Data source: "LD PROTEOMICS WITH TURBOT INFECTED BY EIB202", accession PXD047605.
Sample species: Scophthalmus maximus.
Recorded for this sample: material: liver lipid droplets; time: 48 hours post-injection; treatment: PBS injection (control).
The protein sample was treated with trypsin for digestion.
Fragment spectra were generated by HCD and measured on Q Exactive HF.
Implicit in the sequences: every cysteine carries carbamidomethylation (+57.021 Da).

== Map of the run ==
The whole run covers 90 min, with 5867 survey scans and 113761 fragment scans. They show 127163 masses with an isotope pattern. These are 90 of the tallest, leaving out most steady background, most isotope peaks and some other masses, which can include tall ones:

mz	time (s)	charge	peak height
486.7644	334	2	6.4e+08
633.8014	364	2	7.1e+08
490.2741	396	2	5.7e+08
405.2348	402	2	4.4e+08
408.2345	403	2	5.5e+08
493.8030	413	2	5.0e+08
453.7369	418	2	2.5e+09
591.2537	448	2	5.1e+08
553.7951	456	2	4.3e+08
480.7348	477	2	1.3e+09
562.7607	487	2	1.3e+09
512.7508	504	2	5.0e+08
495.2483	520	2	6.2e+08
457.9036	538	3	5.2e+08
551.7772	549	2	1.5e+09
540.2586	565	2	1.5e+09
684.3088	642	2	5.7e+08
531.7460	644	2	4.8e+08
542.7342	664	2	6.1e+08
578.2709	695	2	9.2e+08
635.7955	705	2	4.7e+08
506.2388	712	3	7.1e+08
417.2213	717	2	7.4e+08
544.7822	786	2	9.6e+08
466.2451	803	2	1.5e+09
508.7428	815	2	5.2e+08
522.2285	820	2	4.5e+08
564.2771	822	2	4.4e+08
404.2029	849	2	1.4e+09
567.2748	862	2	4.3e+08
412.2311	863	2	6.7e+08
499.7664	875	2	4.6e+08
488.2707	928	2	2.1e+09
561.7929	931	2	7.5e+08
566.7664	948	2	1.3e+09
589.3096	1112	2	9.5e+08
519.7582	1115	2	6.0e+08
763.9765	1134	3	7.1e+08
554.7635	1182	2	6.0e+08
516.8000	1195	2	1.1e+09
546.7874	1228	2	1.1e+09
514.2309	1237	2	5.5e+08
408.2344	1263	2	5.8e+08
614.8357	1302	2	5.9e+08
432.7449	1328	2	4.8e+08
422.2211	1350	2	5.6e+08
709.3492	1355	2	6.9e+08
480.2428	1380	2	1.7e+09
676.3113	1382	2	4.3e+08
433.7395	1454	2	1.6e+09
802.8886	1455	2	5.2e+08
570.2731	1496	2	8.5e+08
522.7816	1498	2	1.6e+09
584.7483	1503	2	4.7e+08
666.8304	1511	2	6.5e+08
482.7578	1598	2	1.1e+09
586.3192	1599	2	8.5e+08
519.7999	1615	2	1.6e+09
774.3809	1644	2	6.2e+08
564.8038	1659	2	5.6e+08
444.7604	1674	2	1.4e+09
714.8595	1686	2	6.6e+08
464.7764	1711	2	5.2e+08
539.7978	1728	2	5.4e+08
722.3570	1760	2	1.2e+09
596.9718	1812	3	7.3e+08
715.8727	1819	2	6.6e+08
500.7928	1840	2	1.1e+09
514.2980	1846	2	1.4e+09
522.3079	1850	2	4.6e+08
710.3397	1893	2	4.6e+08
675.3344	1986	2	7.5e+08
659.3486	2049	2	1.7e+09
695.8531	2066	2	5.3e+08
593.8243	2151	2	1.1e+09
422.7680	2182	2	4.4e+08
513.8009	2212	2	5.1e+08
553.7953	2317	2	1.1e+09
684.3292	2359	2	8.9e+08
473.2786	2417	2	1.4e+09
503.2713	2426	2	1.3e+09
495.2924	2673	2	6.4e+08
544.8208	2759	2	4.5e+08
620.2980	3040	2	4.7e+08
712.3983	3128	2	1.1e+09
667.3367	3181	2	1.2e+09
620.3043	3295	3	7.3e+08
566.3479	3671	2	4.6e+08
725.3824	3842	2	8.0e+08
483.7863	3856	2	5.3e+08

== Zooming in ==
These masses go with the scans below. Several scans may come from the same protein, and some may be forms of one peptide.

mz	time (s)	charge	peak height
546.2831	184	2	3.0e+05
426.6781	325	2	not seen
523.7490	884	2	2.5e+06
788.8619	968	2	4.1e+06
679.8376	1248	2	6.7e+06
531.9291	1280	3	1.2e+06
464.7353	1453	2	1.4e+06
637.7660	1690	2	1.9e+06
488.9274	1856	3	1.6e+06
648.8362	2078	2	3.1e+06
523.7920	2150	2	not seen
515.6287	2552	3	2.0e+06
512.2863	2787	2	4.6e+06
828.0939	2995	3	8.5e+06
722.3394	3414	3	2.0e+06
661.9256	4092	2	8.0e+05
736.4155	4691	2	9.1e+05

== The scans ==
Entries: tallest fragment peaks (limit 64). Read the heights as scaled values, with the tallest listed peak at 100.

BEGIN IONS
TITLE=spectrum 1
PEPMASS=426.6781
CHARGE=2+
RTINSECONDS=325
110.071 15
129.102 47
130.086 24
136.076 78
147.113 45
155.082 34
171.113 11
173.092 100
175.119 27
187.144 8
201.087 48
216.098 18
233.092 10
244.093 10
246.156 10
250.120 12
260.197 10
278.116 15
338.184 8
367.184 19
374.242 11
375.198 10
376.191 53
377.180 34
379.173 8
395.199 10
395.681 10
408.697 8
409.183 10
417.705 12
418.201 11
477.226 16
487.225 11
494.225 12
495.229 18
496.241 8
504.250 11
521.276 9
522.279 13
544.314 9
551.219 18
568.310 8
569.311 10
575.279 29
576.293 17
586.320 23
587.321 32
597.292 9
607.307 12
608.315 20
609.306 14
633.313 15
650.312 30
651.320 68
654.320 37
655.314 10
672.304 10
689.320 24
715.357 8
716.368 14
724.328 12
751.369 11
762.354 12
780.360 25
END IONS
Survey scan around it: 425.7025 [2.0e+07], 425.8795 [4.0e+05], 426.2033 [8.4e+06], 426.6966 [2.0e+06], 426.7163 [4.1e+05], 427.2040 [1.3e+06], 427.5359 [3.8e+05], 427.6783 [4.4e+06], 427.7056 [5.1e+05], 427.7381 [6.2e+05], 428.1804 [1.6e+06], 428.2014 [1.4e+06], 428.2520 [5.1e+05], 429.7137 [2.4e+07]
Peak identities: -
Peptide: no confident match

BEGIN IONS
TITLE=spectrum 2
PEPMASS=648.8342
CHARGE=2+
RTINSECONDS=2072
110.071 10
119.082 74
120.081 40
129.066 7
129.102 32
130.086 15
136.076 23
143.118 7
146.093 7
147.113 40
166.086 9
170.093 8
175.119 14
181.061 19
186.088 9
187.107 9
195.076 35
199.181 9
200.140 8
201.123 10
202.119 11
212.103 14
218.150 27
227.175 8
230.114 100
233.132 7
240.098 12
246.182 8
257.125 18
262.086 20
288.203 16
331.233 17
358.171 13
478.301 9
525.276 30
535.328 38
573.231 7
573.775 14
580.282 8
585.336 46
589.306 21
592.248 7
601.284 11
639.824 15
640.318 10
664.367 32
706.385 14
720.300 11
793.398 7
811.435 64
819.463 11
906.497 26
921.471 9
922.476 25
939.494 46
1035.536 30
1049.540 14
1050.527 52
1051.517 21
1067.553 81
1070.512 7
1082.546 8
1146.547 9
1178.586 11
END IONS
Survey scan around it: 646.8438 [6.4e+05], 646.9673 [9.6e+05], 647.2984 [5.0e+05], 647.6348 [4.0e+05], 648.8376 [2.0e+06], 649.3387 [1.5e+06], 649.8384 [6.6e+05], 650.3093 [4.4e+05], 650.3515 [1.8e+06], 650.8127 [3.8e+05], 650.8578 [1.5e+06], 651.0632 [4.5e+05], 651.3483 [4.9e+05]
Peak identities: 147.113 [y1 +K]; 218.150 [y2 +A]; 331.233 [y3 +L]; 478.301 [y4 +F]; 535.328 [y5 +G]; 664.367 [y6 +E]; 811.435 [y7 +F]; 939.494 [y8 +Q]; 1067.553 [y9 +Q]; 230.114 [b2 +TQ]; 358.171 [b3 +Q]; 129.102 [y1-H2O]; 130.086 [y1-NH3]; 200.140 [y2-H2O]; 201.123 [y2-NH3]; 1049.540 [y9-H2O]; 1050.527 [y9-NH3]; 525.276 [y9-H2O++]; 1178.586 [y10-NH3]; 589.306 [y10-H2O++]; 212.103 [b2-H2O]; 202.119 [a2]; 639.824 [precursor-H2O++]; 640.318 [precursor-NH3++]; 257.125 [internal QQ]; 120.081 [F immonium]
Peptide: TQQQFEGFLAK
Confidence: 99%
Apparently also in the isolation window: NM[+15.9949]ESLDTMLVK (2+), giving 246.182 [y2]; 262.086 [b2]; 706.385 [y6]; 819.463 [y7]; 906.497 [y8]; 1035.536 [y9]

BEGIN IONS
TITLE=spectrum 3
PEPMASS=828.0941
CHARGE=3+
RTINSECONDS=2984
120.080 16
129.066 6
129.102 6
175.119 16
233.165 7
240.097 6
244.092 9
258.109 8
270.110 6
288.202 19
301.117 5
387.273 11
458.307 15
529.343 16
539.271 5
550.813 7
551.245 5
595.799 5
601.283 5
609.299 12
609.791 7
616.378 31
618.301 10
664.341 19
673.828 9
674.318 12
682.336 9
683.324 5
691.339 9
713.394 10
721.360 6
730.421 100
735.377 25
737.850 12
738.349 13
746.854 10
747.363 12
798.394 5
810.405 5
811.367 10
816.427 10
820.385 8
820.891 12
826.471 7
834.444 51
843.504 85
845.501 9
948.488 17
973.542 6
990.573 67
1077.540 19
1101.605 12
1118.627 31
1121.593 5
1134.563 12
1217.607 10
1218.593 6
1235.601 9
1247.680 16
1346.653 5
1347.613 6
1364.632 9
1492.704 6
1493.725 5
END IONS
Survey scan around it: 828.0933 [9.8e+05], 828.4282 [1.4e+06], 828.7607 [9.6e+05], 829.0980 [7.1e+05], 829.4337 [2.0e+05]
Peak identities: 175.119 [y1 +R]; 288.202 [y2 +I]; 387.273 [y3 +V]; 458.307 [y4 +A]; 529.343 [y5 +A]; 616.378 [y6 +S]; 730.421 [y7 +N]; 843.504 [y8 +I]; 990.573 [y9 +F]; 1118.627 [y10 +Q]; 1247.680 [y11 +E]; 664.341 [b6]; 735.377 [b7 +A]; 834.444 [b8 +V]; 948.488 [b9 +N]; 1077.540 [b10 +E]; 539.271 [b10++]; 1134.563 [b11 +G]; 1235.601 [b12 +T]; 618.301 [b12++]; 1364.632 [b13 +E]; 1492.704 [b14 +Q]; 746.854 [b14++]; 820.385 [b15++ +F]; 713.394 [y7-NH3]; 826.471 [y8-NH3]; 973.542 [y9-NH3]; 1101.605 [y10-NH3]; 550.813 [y10-H2O++]; 816.427 [b8-H2O]; 1217.607 [b12-H2O]; 1218.593 [b12-NH3]; 609.299 [b12-H2O++]; 609.791 [b12-NH3++]; 1346.653 [b13-H2O]; 1347.613 [b13-NH3]; 673.828 [b13-H2O++]; 674.318 [b13-NH3++]; 737.850 [b14-H2O++]; 738.349 [b14-NH3++]; 240.097 [internal EQ-H2O]; 244.092 [internal NE]; 258.109 [internal EQ]; 301.117 [internal NEG]; 120.080 [F immonium]; 820.891 [b15++ 13C]
Peptide: LGEHNIAVNEGTEQFINSAAVIR
Confidence: 75%
Competing matches: other (prob. 25%)

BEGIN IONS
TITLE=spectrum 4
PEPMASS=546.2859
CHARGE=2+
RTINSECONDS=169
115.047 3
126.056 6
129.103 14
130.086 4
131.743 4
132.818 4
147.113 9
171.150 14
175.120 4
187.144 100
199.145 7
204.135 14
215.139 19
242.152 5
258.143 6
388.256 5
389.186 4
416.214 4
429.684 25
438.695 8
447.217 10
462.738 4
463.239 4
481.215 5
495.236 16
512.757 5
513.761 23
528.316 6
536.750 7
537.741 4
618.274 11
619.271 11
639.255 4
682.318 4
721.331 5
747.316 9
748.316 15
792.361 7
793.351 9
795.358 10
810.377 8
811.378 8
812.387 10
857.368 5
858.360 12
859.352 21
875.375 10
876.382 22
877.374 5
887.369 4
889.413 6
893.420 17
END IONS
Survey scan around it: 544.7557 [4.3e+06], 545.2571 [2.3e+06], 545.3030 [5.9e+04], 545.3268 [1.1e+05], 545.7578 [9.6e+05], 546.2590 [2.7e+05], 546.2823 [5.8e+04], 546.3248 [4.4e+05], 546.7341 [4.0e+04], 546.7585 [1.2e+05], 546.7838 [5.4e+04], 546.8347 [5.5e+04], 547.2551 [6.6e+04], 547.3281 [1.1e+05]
Peak identities: -
Peptide: not identified

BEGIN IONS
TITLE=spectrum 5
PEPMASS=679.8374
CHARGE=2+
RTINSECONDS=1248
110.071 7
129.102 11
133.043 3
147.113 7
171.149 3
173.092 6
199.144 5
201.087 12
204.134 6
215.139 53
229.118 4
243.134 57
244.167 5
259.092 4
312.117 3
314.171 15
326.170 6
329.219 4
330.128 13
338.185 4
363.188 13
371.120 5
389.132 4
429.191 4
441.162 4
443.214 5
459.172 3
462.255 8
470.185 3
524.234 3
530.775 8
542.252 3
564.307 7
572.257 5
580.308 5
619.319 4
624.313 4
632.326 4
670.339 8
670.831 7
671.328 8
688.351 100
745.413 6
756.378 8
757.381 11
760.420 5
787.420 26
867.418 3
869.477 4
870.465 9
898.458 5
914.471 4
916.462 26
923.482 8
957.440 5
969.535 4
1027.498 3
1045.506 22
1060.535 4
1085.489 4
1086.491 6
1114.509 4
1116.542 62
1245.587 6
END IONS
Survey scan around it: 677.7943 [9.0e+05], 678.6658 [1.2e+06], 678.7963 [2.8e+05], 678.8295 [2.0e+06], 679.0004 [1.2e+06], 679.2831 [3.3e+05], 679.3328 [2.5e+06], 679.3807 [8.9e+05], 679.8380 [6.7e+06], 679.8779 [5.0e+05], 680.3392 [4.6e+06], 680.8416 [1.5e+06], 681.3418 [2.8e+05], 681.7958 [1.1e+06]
Peak identities: 147.113 [y1 +K]; 363.188 [y3 +SE]; 462.255 [y4 +V]; 688.351 [y6 +PE]; 787.420 [y7 +V]; 916.462 [y8 +E]; 1045.506 [y9 +E]; 1116.542 [y10 +A]; 1245.587 [y11 +E]; 243.134 [b2 +LE]; 314.171 [b3 +A]; 443.214 [b4 +E]; 572.257 [b5 +E]; 671.328 [b6 +V]; 129.102 [y1-H2O]; 670.339 [y6-H2O]; 898.458 [y8-H2O]; 1027.498 [y9-H2O]; 215.139 [a2]; 670.831 [precursor-H2O++]; 173.092 [internal EA-CO]; 201.087 [internal EA]; 229.118 [internal EV]; 259.092 [internal EE]; 312.117 [internal EAE-H2O]; 326.170 [internal EVP]; 330.128 [internal EAE]; 459.172 [internal EAEE]
Peptide: LEAEEVPEVSEK
Confidence: 99%

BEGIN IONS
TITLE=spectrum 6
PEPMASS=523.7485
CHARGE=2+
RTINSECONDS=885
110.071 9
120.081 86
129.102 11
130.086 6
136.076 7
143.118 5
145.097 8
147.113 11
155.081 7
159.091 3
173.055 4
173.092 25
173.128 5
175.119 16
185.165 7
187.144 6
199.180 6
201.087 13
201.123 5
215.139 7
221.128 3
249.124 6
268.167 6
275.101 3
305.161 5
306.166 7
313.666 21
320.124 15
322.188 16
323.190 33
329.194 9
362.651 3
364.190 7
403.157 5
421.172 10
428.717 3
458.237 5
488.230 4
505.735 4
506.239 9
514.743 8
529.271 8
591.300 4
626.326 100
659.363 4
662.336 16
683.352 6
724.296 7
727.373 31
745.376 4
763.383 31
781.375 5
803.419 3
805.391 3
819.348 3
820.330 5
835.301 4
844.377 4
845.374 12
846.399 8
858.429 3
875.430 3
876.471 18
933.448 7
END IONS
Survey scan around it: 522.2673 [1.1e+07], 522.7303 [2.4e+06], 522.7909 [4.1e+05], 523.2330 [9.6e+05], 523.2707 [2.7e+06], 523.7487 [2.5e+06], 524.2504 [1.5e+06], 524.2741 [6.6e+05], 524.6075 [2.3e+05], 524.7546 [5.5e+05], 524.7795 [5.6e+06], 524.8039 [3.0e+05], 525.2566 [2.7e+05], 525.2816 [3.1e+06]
Peak identities: 175.119 [y1 +R]; 329.194 [y3 +GP]; 458.237 [y4 +E]; 529.271 [y5 +A]; 626.326 [y6 +P]; 313.666 [y6++]; 727.373 [y7 +T]; 364.190 [y7++]; 173.055 [b2 +DG]; 320.124 [b3 +F]; 421.172 [b4 +T]; 428.717 [y8-H2O++]; 403.157 [b4-H2O]; 514.743 [precursor-H2O++]; 155.081 [internal GP]; 173.092 [internal AE-CO]; 201.087 [internal AE]; 221.128 [internal FT-CO]; 249.124 [internal FT]; 120.081 [F immonium]
Peptide: DGFTPAEGPR
Confidence: 99%

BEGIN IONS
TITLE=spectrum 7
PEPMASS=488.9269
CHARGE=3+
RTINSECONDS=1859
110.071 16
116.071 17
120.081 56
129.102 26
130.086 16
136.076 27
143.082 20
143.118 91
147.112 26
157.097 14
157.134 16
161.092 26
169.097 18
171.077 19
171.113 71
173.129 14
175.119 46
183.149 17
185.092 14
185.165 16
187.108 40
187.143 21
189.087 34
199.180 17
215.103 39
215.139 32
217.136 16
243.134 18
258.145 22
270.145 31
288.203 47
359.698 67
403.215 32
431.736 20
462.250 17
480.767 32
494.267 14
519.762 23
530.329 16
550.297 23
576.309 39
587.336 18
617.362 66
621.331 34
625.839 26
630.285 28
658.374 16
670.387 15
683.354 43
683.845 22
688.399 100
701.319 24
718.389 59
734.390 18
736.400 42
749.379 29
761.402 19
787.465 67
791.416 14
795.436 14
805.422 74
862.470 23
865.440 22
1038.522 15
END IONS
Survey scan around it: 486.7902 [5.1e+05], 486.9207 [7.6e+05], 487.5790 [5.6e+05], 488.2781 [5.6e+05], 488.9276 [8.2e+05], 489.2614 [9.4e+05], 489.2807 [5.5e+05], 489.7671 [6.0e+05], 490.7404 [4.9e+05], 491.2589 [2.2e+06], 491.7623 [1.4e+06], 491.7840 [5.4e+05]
Peak identities: 147.112 [y1 +K]; 587.336 [y5]; 658.374 [y6 +A]; 795.436 [y7 +H]; 462.250 [y9++ +GA]; 1038.522 [y10 +D]; 519.762 [y10++]; 576.309 [y11++ +L]; 625.839 [y12++ +V]; 683.354 [y13++ +D]; 215.103 [b2 +VD]; 129.102 [y1-H2O]; 130.086 [y1-NH3]; 116.071 [y2-NH3++]; 187.108 [a2]; 110.071 [H immonium]
Peptide: VDVLDGAHAPELTK
Confidence: 99%
Apparently also in the isolation window: AVSPAFDLR (2+), giving 171.113 [b2]; 175.119 [y1]; 258.145 [b3]; 288.203 [y2]; 550.297 [y4]; 621.331 [y5]; 718.389 [y6]; 805.422 [y7]

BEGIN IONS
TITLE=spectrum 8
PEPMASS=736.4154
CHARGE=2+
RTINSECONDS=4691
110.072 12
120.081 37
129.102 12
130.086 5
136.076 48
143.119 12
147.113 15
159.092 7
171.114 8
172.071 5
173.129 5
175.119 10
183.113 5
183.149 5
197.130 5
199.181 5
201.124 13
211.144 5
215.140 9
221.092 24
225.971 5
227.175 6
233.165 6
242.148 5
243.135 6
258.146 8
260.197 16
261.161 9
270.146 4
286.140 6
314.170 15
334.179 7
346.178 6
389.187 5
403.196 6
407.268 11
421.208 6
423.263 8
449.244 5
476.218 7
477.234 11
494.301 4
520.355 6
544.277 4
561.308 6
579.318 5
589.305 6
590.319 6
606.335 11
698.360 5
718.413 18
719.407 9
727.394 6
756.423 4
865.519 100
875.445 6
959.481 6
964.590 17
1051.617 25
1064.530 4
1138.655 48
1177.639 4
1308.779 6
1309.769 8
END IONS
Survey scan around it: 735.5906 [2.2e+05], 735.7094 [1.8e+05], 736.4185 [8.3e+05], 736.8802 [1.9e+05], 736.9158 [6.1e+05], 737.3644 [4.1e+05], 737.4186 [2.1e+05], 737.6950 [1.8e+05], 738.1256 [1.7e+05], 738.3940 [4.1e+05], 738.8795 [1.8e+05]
Peak identities: 147.113 [y1 +K]; 260.197 [y2 +L]; 407.268 [y3 +F]; 520.355 [y4 +L]; 865.519 [y7 +PTF]; 964.590 [y8 +V]; 1051.617 [y9 +S]; 1138.655 [y10 +S]; 1308.779 [y12 +GI]; 221.092 [b2 +YG]; 334.179 [b3 +I]; 421.208 [b4 +S]; 129.102 [y1-H2O]; 130.086 [y1-NH3]; 561.308 [y10-NH3++]; 403.196 [b4-H2O]; 589.305 [b6-H2O]; 143.119 [internal GI-CO]; 171.114 [internal GI]; 173.129 [internal IS-CO]; 183.113 [internal IS-H2O]; 197.130 [internal VP]; 201.124 [internal IS]; 233.165 [internal FL-CO]; 258.146 [internal GIS]; 261.161 [internal FL]; 346.178 [internal PTF]; 120.081 [F immonium]; 136.076 [Y immonium]
Peptide: YGISSVPTFLFLK
Confidence: 99%

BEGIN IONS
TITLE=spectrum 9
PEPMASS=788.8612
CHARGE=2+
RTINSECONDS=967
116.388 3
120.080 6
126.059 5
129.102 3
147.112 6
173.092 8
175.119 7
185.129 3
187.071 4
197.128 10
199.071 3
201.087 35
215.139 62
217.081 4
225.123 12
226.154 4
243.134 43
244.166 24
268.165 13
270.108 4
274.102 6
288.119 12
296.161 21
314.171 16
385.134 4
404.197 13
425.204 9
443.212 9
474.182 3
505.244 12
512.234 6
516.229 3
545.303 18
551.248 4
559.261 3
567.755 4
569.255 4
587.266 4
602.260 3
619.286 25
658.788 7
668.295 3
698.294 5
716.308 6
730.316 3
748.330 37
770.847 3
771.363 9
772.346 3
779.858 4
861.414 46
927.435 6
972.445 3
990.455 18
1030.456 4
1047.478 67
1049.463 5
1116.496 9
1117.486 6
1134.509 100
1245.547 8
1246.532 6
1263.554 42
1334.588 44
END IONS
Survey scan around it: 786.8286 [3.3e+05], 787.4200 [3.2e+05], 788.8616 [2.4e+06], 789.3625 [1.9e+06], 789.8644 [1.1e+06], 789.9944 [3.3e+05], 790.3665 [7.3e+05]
Peak identities: 147.112 [y1 +K]; 244.166 [y2 +P]; 404.197 [y3 +C]; 505.244 [y4 +T]; 619.286 [y5 +N]; 748.330 [y6 +E]; 861.414 [y7 +L]; 990.455 [y8 +E]; 1047.478 [y9 +G]; 1134.509 [y10 +S]; 567.755 [y10++]; 1263.554 [y11 +E]; 1334.588 [y12 +A]; 243.134 [b2 +EL]; 314.171 [b3 +A]; 443.212 [b4 +E]; 587.266 [b6 +SG]; 716.308 [b7 +E]; 129.102 [y1-H2O]; 226.154 [y2-H2O]; 602.260 [y5-NH3]; 730.316 [y6-H2O]; 972.445 [y8-H2O]; 1030.456 [y9-NH3]; 1116.496 [y10-H2O]; 1117.486 [y10-NH3]; 1245.547 [y11-H2O]; 1246.532 [y11-NH3]; 658.788 [y12-H2O++]; 225.123 [b2-H2O]; 296.161 [b3-H2O]; 425.204 [b4-H2O]; 512.234 [b5-H2O]; 569.255 [b6-H2O]; 698.294 [b7-H2O]; 215.139 [a2]; 779.858 [precursor-H2O++]; 173.092 [internal AE-CO]; 185.129 [internal LA]; 187.071 [internal GE]; 199.071 [internal ES-H2O]; 201.087 [internal AE]; 217.081 [internal ES]; 270.108 [internal AES-H2O]; 274.102 [internal ESG]; 288.119 [internal AES]
Peptide: ELAESGELENTCPK
Confidence: 99%

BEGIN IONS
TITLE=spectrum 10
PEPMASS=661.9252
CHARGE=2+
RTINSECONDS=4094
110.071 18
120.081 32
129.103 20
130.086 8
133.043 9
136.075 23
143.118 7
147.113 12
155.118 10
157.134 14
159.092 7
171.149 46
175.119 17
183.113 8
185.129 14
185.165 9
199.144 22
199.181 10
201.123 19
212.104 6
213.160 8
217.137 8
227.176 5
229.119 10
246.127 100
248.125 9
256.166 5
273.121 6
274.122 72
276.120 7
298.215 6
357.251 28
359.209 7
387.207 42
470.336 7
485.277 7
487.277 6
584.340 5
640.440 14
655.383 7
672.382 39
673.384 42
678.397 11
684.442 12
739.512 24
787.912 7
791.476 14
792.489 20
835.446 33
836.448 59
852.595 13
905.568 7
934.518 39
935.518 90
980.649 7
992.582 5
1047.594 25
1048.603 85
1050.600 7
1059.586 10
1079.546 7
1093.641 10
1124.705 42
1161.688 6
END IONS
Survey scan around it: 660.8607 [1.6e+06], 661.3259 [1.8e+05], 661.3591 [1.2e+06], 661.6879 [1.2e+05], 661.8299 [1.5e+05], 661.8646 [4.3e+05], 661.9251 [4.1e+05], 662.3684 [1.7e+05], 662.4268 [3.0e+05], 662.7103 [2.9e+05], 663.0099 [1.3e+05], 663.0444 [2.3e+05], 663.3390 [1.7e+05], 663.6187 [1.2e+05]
Peak identities: -
Peptide: unknown
Seems to contain ions of: CLIVYPWTLR (2+), giving 175.119 [y1]; 274.122 [b2]; 387.207 [b3]; 672.382 [y5]; 835.446 [y6]; 934.518 [y7]; 1047.594 [y8]

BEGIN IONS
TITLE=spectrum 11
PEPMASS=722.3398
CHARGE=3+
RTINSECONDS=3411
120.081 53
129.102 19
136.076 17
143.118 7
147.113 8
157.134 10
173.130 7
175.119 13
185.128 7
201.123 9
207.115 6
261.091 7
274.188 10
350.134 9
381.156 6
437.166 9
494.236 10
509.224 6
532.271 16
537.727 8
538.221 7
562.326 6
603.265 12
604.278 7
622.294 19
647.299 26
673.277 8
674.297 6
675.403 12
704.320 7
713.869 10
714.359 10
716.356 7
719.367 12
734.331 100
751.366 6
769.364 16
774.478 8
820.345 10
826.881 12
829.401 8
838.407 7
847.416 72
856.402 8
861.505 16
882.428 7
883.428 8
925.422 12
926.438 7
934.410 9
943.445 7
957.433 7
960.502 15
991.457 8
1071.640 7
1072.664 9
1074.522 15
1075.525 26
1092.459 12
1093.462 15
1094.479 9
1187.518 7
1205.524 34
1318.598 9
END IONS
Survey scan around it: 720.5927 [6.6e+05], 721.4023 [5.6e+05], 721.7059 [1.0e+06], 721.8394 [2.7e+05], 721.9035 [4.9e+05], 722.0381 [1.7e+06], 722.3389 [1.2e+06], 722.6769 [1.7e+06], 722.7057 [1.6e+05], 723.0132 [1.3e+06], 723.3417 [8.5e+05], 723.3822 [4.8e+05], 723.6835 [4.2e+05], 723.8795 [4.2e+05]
Peak identities: 175.119 [y1 +R]; 274.188 [y2 +V]; 532.271 [y4 +EE]; 647.299 [y5 +D]; 734.331 [y6 +S]; 847.416 [y7 +L]; 960.502 [y8 +I]; 1075.525 [y9 +D]; 381.156 [b3 +EHN]; 494.236 [b4 +I]; 622.294 [b5 +Q]; 769.364 [b6 +F]; 856.402 [b7 +S]; 1205.524 [b10 +SFD]; 603.265 [b10++]; 1318.598 [b11 +I]; 716.356 [b12++ +L]; 829.401 [y7-H2O]; 604.278 [b5-H2O]; 925.422 [b8-H2O]; 1187.518 [b10-H2O]; 173.130 [internal LS-CO]; 201.123 [internal LS]; 350.134 [internal SFD]; 437.166 [internal SSFD]; 120.081 [F immonium]
Peptide: EHNIQFSSFDILSDEEVR
Confidence: 99%
Apparently also in the isolation window: REEEEFNTGPLSVLTQSVK (3+), giving 147.113 [y1]; 673.277 [b5]; 675.403 [y6]; 820.345 [b6]; 861.505 [y8]; 1071.640 [y10]; 1092.459 [b9]

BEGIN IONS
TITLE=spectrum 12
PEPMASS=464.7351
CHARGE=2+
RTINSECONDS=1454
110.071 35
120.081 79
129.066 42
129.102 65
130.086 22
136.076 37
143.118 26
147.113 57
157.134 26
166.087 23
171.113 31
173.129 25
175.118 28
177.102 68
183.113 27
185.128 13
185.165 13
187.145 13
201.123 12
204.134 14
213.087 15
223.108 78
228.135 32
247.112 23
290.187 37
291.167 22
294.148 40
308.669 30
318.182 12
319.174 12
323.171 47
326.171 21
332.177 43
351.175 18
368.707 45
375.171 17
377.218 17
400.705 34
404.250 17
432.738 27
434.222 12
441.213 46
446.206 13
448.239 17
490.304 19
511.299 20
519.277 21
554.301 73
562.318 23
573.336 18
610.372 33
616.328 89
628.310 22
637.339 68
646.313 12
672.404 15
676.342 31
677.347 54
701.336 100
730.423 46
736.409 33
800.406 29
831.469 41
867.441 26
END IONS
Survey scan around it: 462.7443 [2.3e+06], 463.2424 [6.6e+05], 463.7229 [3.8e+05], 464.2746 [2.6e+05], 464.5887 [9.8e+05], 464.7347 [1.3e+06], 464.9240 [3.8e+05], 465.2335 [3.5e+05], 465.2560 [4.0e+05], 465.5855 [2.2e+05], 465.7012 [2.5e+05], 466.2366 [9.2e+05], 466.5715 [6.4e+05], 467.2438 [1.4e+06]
Peak identities: 147.113 [y1 +K]; 294.148 [y2 +M[+15.9949]]; 441.213 [y3 +F]; 554.301 [y4 +L]; 701.336 [y5 +M[+15.9949]]; 351.175 [y5++]; 800.406 [y6 +V]; 400.705 [y6++]; 129.066 [b2 +GA]; 228.135 [b3 +V]; 375.171 [b4 +M[+15.9949]]; 129.102 [y1-H2O]; 130.086 [y1-NH3]; 377.218 [y3-CH4SO]; 490.304 [y4-CH4SO]; 637.339 [y5-CH4SO]; 319.174 [y5-CH4SO++]; 736.409 [y6-CH4SO]; 368.707 [y6-CH4SO++]; 432.738 [precursor-CH4SO++]; 120.081 [F immonium]
Peptide: GAVM[+15.9949]LFM[+15.9949]K
Confidence: 99%

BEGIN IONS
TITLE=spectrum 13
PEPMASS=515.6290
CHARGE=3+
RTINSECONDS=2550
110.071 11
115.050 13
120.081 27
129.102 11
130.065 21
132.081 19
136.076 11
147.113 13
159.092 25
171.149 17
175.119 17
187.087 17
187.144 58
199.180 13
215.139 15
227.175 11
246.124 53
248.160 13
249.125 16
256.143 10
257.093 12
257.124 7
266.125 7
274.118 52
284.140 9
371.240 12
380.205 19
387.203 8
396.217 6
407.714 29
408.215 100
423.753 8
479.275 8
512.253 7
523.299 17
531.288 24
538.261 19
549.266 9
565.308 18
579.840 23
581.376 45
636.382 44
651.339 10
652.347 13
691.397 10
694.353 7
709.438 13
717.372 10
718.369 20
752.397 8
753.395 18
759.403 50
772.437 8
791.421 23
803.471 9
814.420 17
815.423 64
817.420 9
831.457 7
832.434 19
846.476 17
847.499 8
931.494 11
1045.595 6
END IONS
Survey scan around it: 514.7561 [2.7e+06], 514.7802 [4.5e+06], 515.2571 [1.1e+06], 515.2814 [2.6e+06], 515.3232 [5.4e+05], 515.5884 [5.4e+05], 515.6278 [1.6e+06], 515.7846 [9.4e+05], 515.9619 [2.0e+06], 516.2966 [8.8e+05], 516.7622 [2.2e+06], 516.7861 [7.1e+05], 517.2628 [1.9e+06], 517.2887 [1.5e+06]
Peak identities: 175.119 [y1 +R]; 371.240 [y3 +PV]; 581.376 [y5 +PL]; 709.438 [y6 +Q]; 423.753 [y7++ +H]; 1045.595 [y9 +AQ]; 523.299 [y9++]; 579.840 [y10++ +L]; 636.382 [y11++ +L]; 274.118 [b2 +SW]; 387.203 [b3 +L]; 246.124 [a2]; 110.071 [H immonium]; 159.092 [W immonium]
Peptide: SWLLAQHQPLPVR
Confidence: 99%

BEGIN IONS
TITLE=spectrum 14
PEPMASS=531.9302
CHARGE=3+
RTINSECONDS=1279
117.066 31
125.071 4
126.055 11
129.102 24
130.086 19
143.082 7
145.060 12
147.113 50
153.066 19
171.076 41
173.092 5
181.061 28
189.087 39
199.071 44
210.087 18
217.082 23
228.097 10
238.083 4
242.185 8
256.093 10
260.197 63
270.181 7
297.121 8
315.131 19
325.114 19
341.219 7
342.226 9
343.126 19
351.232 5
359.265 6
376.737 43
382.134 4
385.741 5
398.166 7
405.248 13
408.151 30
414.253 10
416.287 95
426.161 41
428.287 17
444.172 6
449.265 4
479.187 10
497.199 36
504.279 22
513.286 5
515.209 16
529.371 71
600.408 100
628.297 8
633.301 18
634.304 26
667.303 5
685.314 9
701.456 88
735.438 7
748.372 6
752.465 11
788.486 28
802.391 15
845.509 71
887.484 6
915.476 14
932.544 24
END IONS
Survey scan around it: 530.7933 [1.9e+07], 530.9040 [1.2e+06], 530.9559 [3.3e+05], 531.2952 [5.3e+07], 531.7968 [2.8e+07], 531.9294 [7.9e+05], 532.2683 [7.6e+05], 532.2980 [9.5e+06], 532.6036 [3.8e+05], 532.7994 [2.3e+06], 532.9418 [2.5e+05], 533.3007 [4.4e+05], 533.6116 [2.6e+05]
Peak identities: -
Peptide: no reliable match
Seems to contain ions of: ESGSTAIGVLK (2+), giving 147.113 [y1]; 217.082 [b2]; 260.197 [y2]; 359.265 [y3]; 416.287 [y4]; 529.371 [y5]; 600.408 [y6]; 701.456 [y7]; 788.486 [y8]; 802.391 [b9]; 845.509 [y9]; 915.476 [b10]; 932.544 [y10]

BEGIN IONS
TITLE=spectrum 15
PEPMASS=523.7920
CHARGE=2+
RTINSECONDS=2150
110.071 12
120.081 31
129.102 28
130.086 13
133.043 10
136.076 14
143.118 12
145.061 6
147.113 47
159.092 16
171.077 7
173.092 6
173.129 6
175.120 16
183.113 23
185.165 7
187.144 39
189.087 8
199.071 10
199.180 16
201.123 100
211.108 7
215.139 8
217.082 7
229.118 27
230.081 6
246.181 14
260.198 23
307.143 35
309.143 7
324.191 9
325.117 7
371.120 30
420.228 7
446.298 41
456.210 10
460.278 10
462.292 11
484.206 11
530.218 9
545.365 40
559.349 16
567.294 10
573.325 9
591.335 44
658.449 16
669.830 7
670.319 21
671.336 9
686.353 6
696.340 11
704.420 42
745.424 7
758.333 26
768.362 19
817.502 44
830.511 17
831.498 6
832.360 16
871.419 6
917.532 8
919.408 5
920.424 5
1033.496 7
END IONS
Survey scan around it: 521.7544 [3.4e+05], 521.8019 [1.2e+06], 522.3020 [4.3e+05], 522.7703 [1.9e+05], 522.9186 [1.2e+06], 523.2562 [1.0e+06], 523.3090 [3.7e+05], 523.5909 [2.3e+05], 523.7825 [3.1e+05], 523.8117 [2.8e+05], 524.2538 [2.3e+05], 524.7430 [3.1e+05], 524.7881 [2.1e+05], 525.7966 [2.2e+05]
Peak identities: 147.113 [y1 +K]; 260.198 [y2 +L]; 446.298 [y4 +SV]; 545.365 [y5 +V]; 658.449 [y6 +L]; 917.532 [y9 +SGD]; 217.082 [b2 +ES]; 129.102 [y1-H2O]; 130.086 [y1-NH3]; 199.071 [b2-H2O]; 371.120 [b4-H2O]; 484.206 [b5-H2O]; 189.087 [a2]
Peptide: ESGDLVSVLK
Confidence: 99%
Apparently also in the isolation window: DIEREDIEFICK (3+), giving 229.118 [b2]; 307.143 [y2]; 420.228 [y3]; 567.294 [y4]; 696.340 [y5]; 758.333 [b6]; 871.419 [b7]

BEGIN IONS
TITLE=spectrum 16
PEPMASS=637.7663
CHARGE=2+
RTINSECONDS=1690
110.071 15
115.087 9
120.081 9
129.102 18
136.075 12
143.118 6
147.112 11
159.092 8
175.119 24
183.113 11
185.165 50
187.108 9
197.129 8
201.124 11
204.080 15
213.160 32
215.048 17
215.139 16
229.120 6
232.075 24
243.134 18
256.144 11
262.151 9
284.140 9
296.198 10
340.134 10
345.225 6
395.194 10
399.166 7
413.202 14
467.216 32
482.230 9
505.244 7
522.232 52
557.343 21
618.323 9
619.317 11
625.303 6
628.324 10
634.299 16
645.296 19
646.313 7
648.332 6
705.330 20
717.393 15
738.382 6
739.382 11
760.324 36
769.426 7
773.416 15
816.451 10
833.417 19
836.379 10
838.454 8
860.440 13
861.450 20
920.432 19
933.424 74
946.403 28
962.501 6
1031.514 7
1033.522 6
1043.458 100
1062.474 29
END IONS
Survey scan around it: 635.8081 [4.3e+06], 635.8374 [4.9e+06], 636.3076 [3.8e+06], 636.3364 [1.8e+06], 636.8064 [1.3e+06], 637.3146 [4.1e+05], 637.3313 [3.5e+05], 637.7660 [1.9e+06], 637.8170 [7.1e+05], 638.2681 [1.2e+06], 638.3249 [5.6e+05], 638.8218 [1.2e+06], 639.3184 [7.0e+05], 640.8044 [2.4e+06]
Peak identities: 175.119 [y1 +R]; 645.296 [y5]; 760.324 [y6 +D]; 946.403 [y7 +W]; 1043.458 [y8 +P]; 522.232 [y8++]; 232.075 [b2 +AC]; 204.080 [a2]; 399.166 [internal PWD]; 136.075 [Y immonium]; 159.092 [W immonium]
Peptide: ACPWDYSGYR
Confidence: 99%
Apparently also in the isolation window: VIEPMACEGLR (2+), giving 213.160 [b2]; 345.225 [y3]; 634.299 [y5]; 705.330 [y6]; 836.379 [y7]; 933.424 [y8]; 1062.474 [y9]

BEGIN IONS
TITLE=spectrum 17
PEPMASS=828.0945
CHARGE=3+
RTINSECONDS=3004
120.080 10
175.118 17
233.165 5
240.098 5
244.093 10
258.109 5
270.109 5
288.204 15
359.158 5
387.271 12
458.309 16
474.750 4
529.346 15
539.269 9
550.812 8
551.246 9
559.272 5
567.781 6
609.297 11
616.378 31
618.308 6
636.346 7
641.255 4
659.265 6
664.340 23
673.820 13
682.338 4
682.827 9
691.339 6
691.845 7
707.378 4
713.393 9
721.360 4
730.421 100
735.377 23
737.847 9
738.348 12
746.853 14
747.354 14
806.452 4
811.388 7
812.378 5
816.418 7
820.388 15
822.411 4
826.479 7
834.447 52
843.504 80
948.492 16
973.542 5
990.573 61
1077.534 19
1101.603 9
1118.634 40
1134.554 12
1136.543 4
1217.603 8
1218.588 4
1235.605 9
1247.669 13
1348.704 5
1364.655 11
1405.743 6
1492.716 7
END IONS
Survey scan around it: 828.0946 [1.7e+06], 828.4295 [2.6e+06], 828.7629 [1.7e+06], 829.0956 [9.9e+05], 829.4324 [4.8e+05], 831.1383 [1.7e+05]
Peak identities: 175.118 [y1 +R]; 288.204 [y2 +I]; 387.271 [y3 +V]; 458.309 [y4 +A]; 529.346 [y5 +A]; 616.378 [y6 +S]; 730.421 [y7 +N]; 843.504 [y8 +I]; 990.573 [y9 +F]; 1118.634 [y10 +Q]; 1247.669 [y11 +E]; 1405.743 [y13 +GT]; 664.340 [b6]; 735.377 [b7 +A]; 834.447 [b8 +V]; 948.492 [b9 +N]; 474.750 [b9++]; 1077.534 [b10 +E]; 539.269 [b10++]; 1134.554 [b11 +G]; 567.781 [b11++]; 1235.605 [b12 +T]; 618.308 [b12++]; 1364.655 [b13 +E]; 682.827 [b13++]; 1492.716 [b14 +Q]; 746.853 [b14++]; 820.388 [b15++ +F]; 713.393 [y7-NH3]; 826.479 [y8-NH3]; 973.542 [y9-NH3]; 1101.603 [y10-NH3]; 550.812 [y10-H2O++]; 559.272 [b11-NH3++]; 1217.603 [b12-H2O]; 1218.588 [b12-NH3]; 609.297 [b12-H2O++]; 673.820 [b13-H2O++]; 737.847 [b14-H2O++]; 738.348 [b14-NH3++]; 811.388 [b15-H2O++]; 636.346 [a6]; 806.452 [a8]; 822.411 [precursor-NH3+++]; 240.098 [internal EQ-H2O]; 244.093 [internal NE]; 258.109 [internal EQ]; 359.158 [internal TEQ]; 120.080 [F immonium]; 747.354 [b14++ 13C]
Peptide: LGEHNIAVNEGTEQFINSAAVIR
Confidence: 75%
Competing matches: other (prob. 25%)

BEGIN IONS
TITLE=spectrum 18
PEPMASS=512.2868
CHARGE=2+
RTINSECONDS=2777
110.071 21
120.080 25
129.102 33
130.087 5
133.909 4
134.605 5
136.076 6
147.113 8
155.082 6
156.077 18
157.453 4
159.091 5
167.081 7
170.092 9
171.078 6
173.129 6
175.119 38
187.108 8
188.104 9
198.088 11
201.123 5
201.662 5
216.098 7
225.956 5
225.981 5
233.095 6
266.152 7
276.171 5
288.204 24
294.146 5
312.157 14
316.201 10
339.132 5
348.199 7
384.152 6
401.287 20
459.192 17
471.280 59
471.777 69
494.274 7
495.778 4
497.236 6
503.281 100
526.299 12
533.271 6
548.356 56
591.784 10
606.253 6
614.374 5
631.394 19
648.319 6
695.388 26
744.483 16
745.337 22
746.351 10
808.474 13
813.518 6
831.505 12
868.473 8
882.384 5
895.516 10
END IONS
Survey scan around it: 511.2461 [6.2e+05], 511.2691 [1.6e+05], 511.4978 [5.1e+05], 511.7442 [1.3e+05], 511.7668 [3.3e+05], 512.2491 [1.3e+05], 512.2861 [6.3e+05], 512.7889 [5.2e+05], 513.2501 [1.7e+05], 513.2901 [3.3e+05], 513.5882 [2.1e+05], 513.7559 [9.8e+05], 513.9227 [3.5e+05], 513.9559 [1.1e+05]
Peak identities: -
Peptide: no confident match

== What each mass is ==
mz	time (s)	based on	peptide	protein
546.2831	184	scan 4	unknown	-
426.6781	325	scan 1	unknown	-
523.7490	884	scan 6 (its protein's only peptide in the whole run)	DGFTPAEGPR	Cytochrome c oxidase assembly factor 6 (A0A2U9B1H0) (rests on one peptide)
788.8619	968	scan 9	ELAESGELENTCPK	glrx3
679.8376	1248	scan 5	LEAEEVPEVSEK	glrx3
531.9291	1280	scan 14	unknown	-
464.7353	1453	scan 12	GAVM[+15.9949]LFM[+15.9949]K	glrx3
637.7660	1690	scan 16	ACPWDYSGYR	Putative transmembrane protein 229b-like (A0A2U9CD90)
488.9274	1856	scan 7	VDVLDGAHAPELTK	glrx3
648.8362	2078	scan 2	TQQQFEGFLAK	glrx3
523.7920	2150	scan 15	ESGDLVSVLK	glrx3
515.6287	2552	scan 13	SWLLAQHQPLPVR	Putative transmembrane protein 229b-like (A0A2U9CD90)
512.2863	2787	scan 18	unknown	-
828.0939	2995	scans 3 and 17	LGEHNIAVNEGTEQFINSAAVIR (uncertain)	-
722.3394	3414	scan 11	EHNIQFSSFDILSDEEVR	glrx3
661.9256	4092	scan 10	unknown	-
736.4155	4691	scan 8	YGISSVPTFLFLK	glrx3

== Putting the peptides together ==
- Scans 2, 5, 7, 8, 9, 11, 12 and 15: 8 peptides of Thioredoxin domain-containing protein (glrx3, A0A8D3B1P8). These scans cover residues 16-26, 66-90, 95-108, 168-185, 215-228, 243-250 and 320-329 of its 332 residues.
- Scans 13 and 16: 2 peptides of Putative transmembrane protein 229b-like (SMAX5B_008494, A0A2U9CD90). These scans cover residues 98-110 and 134-143 of its 179 residues.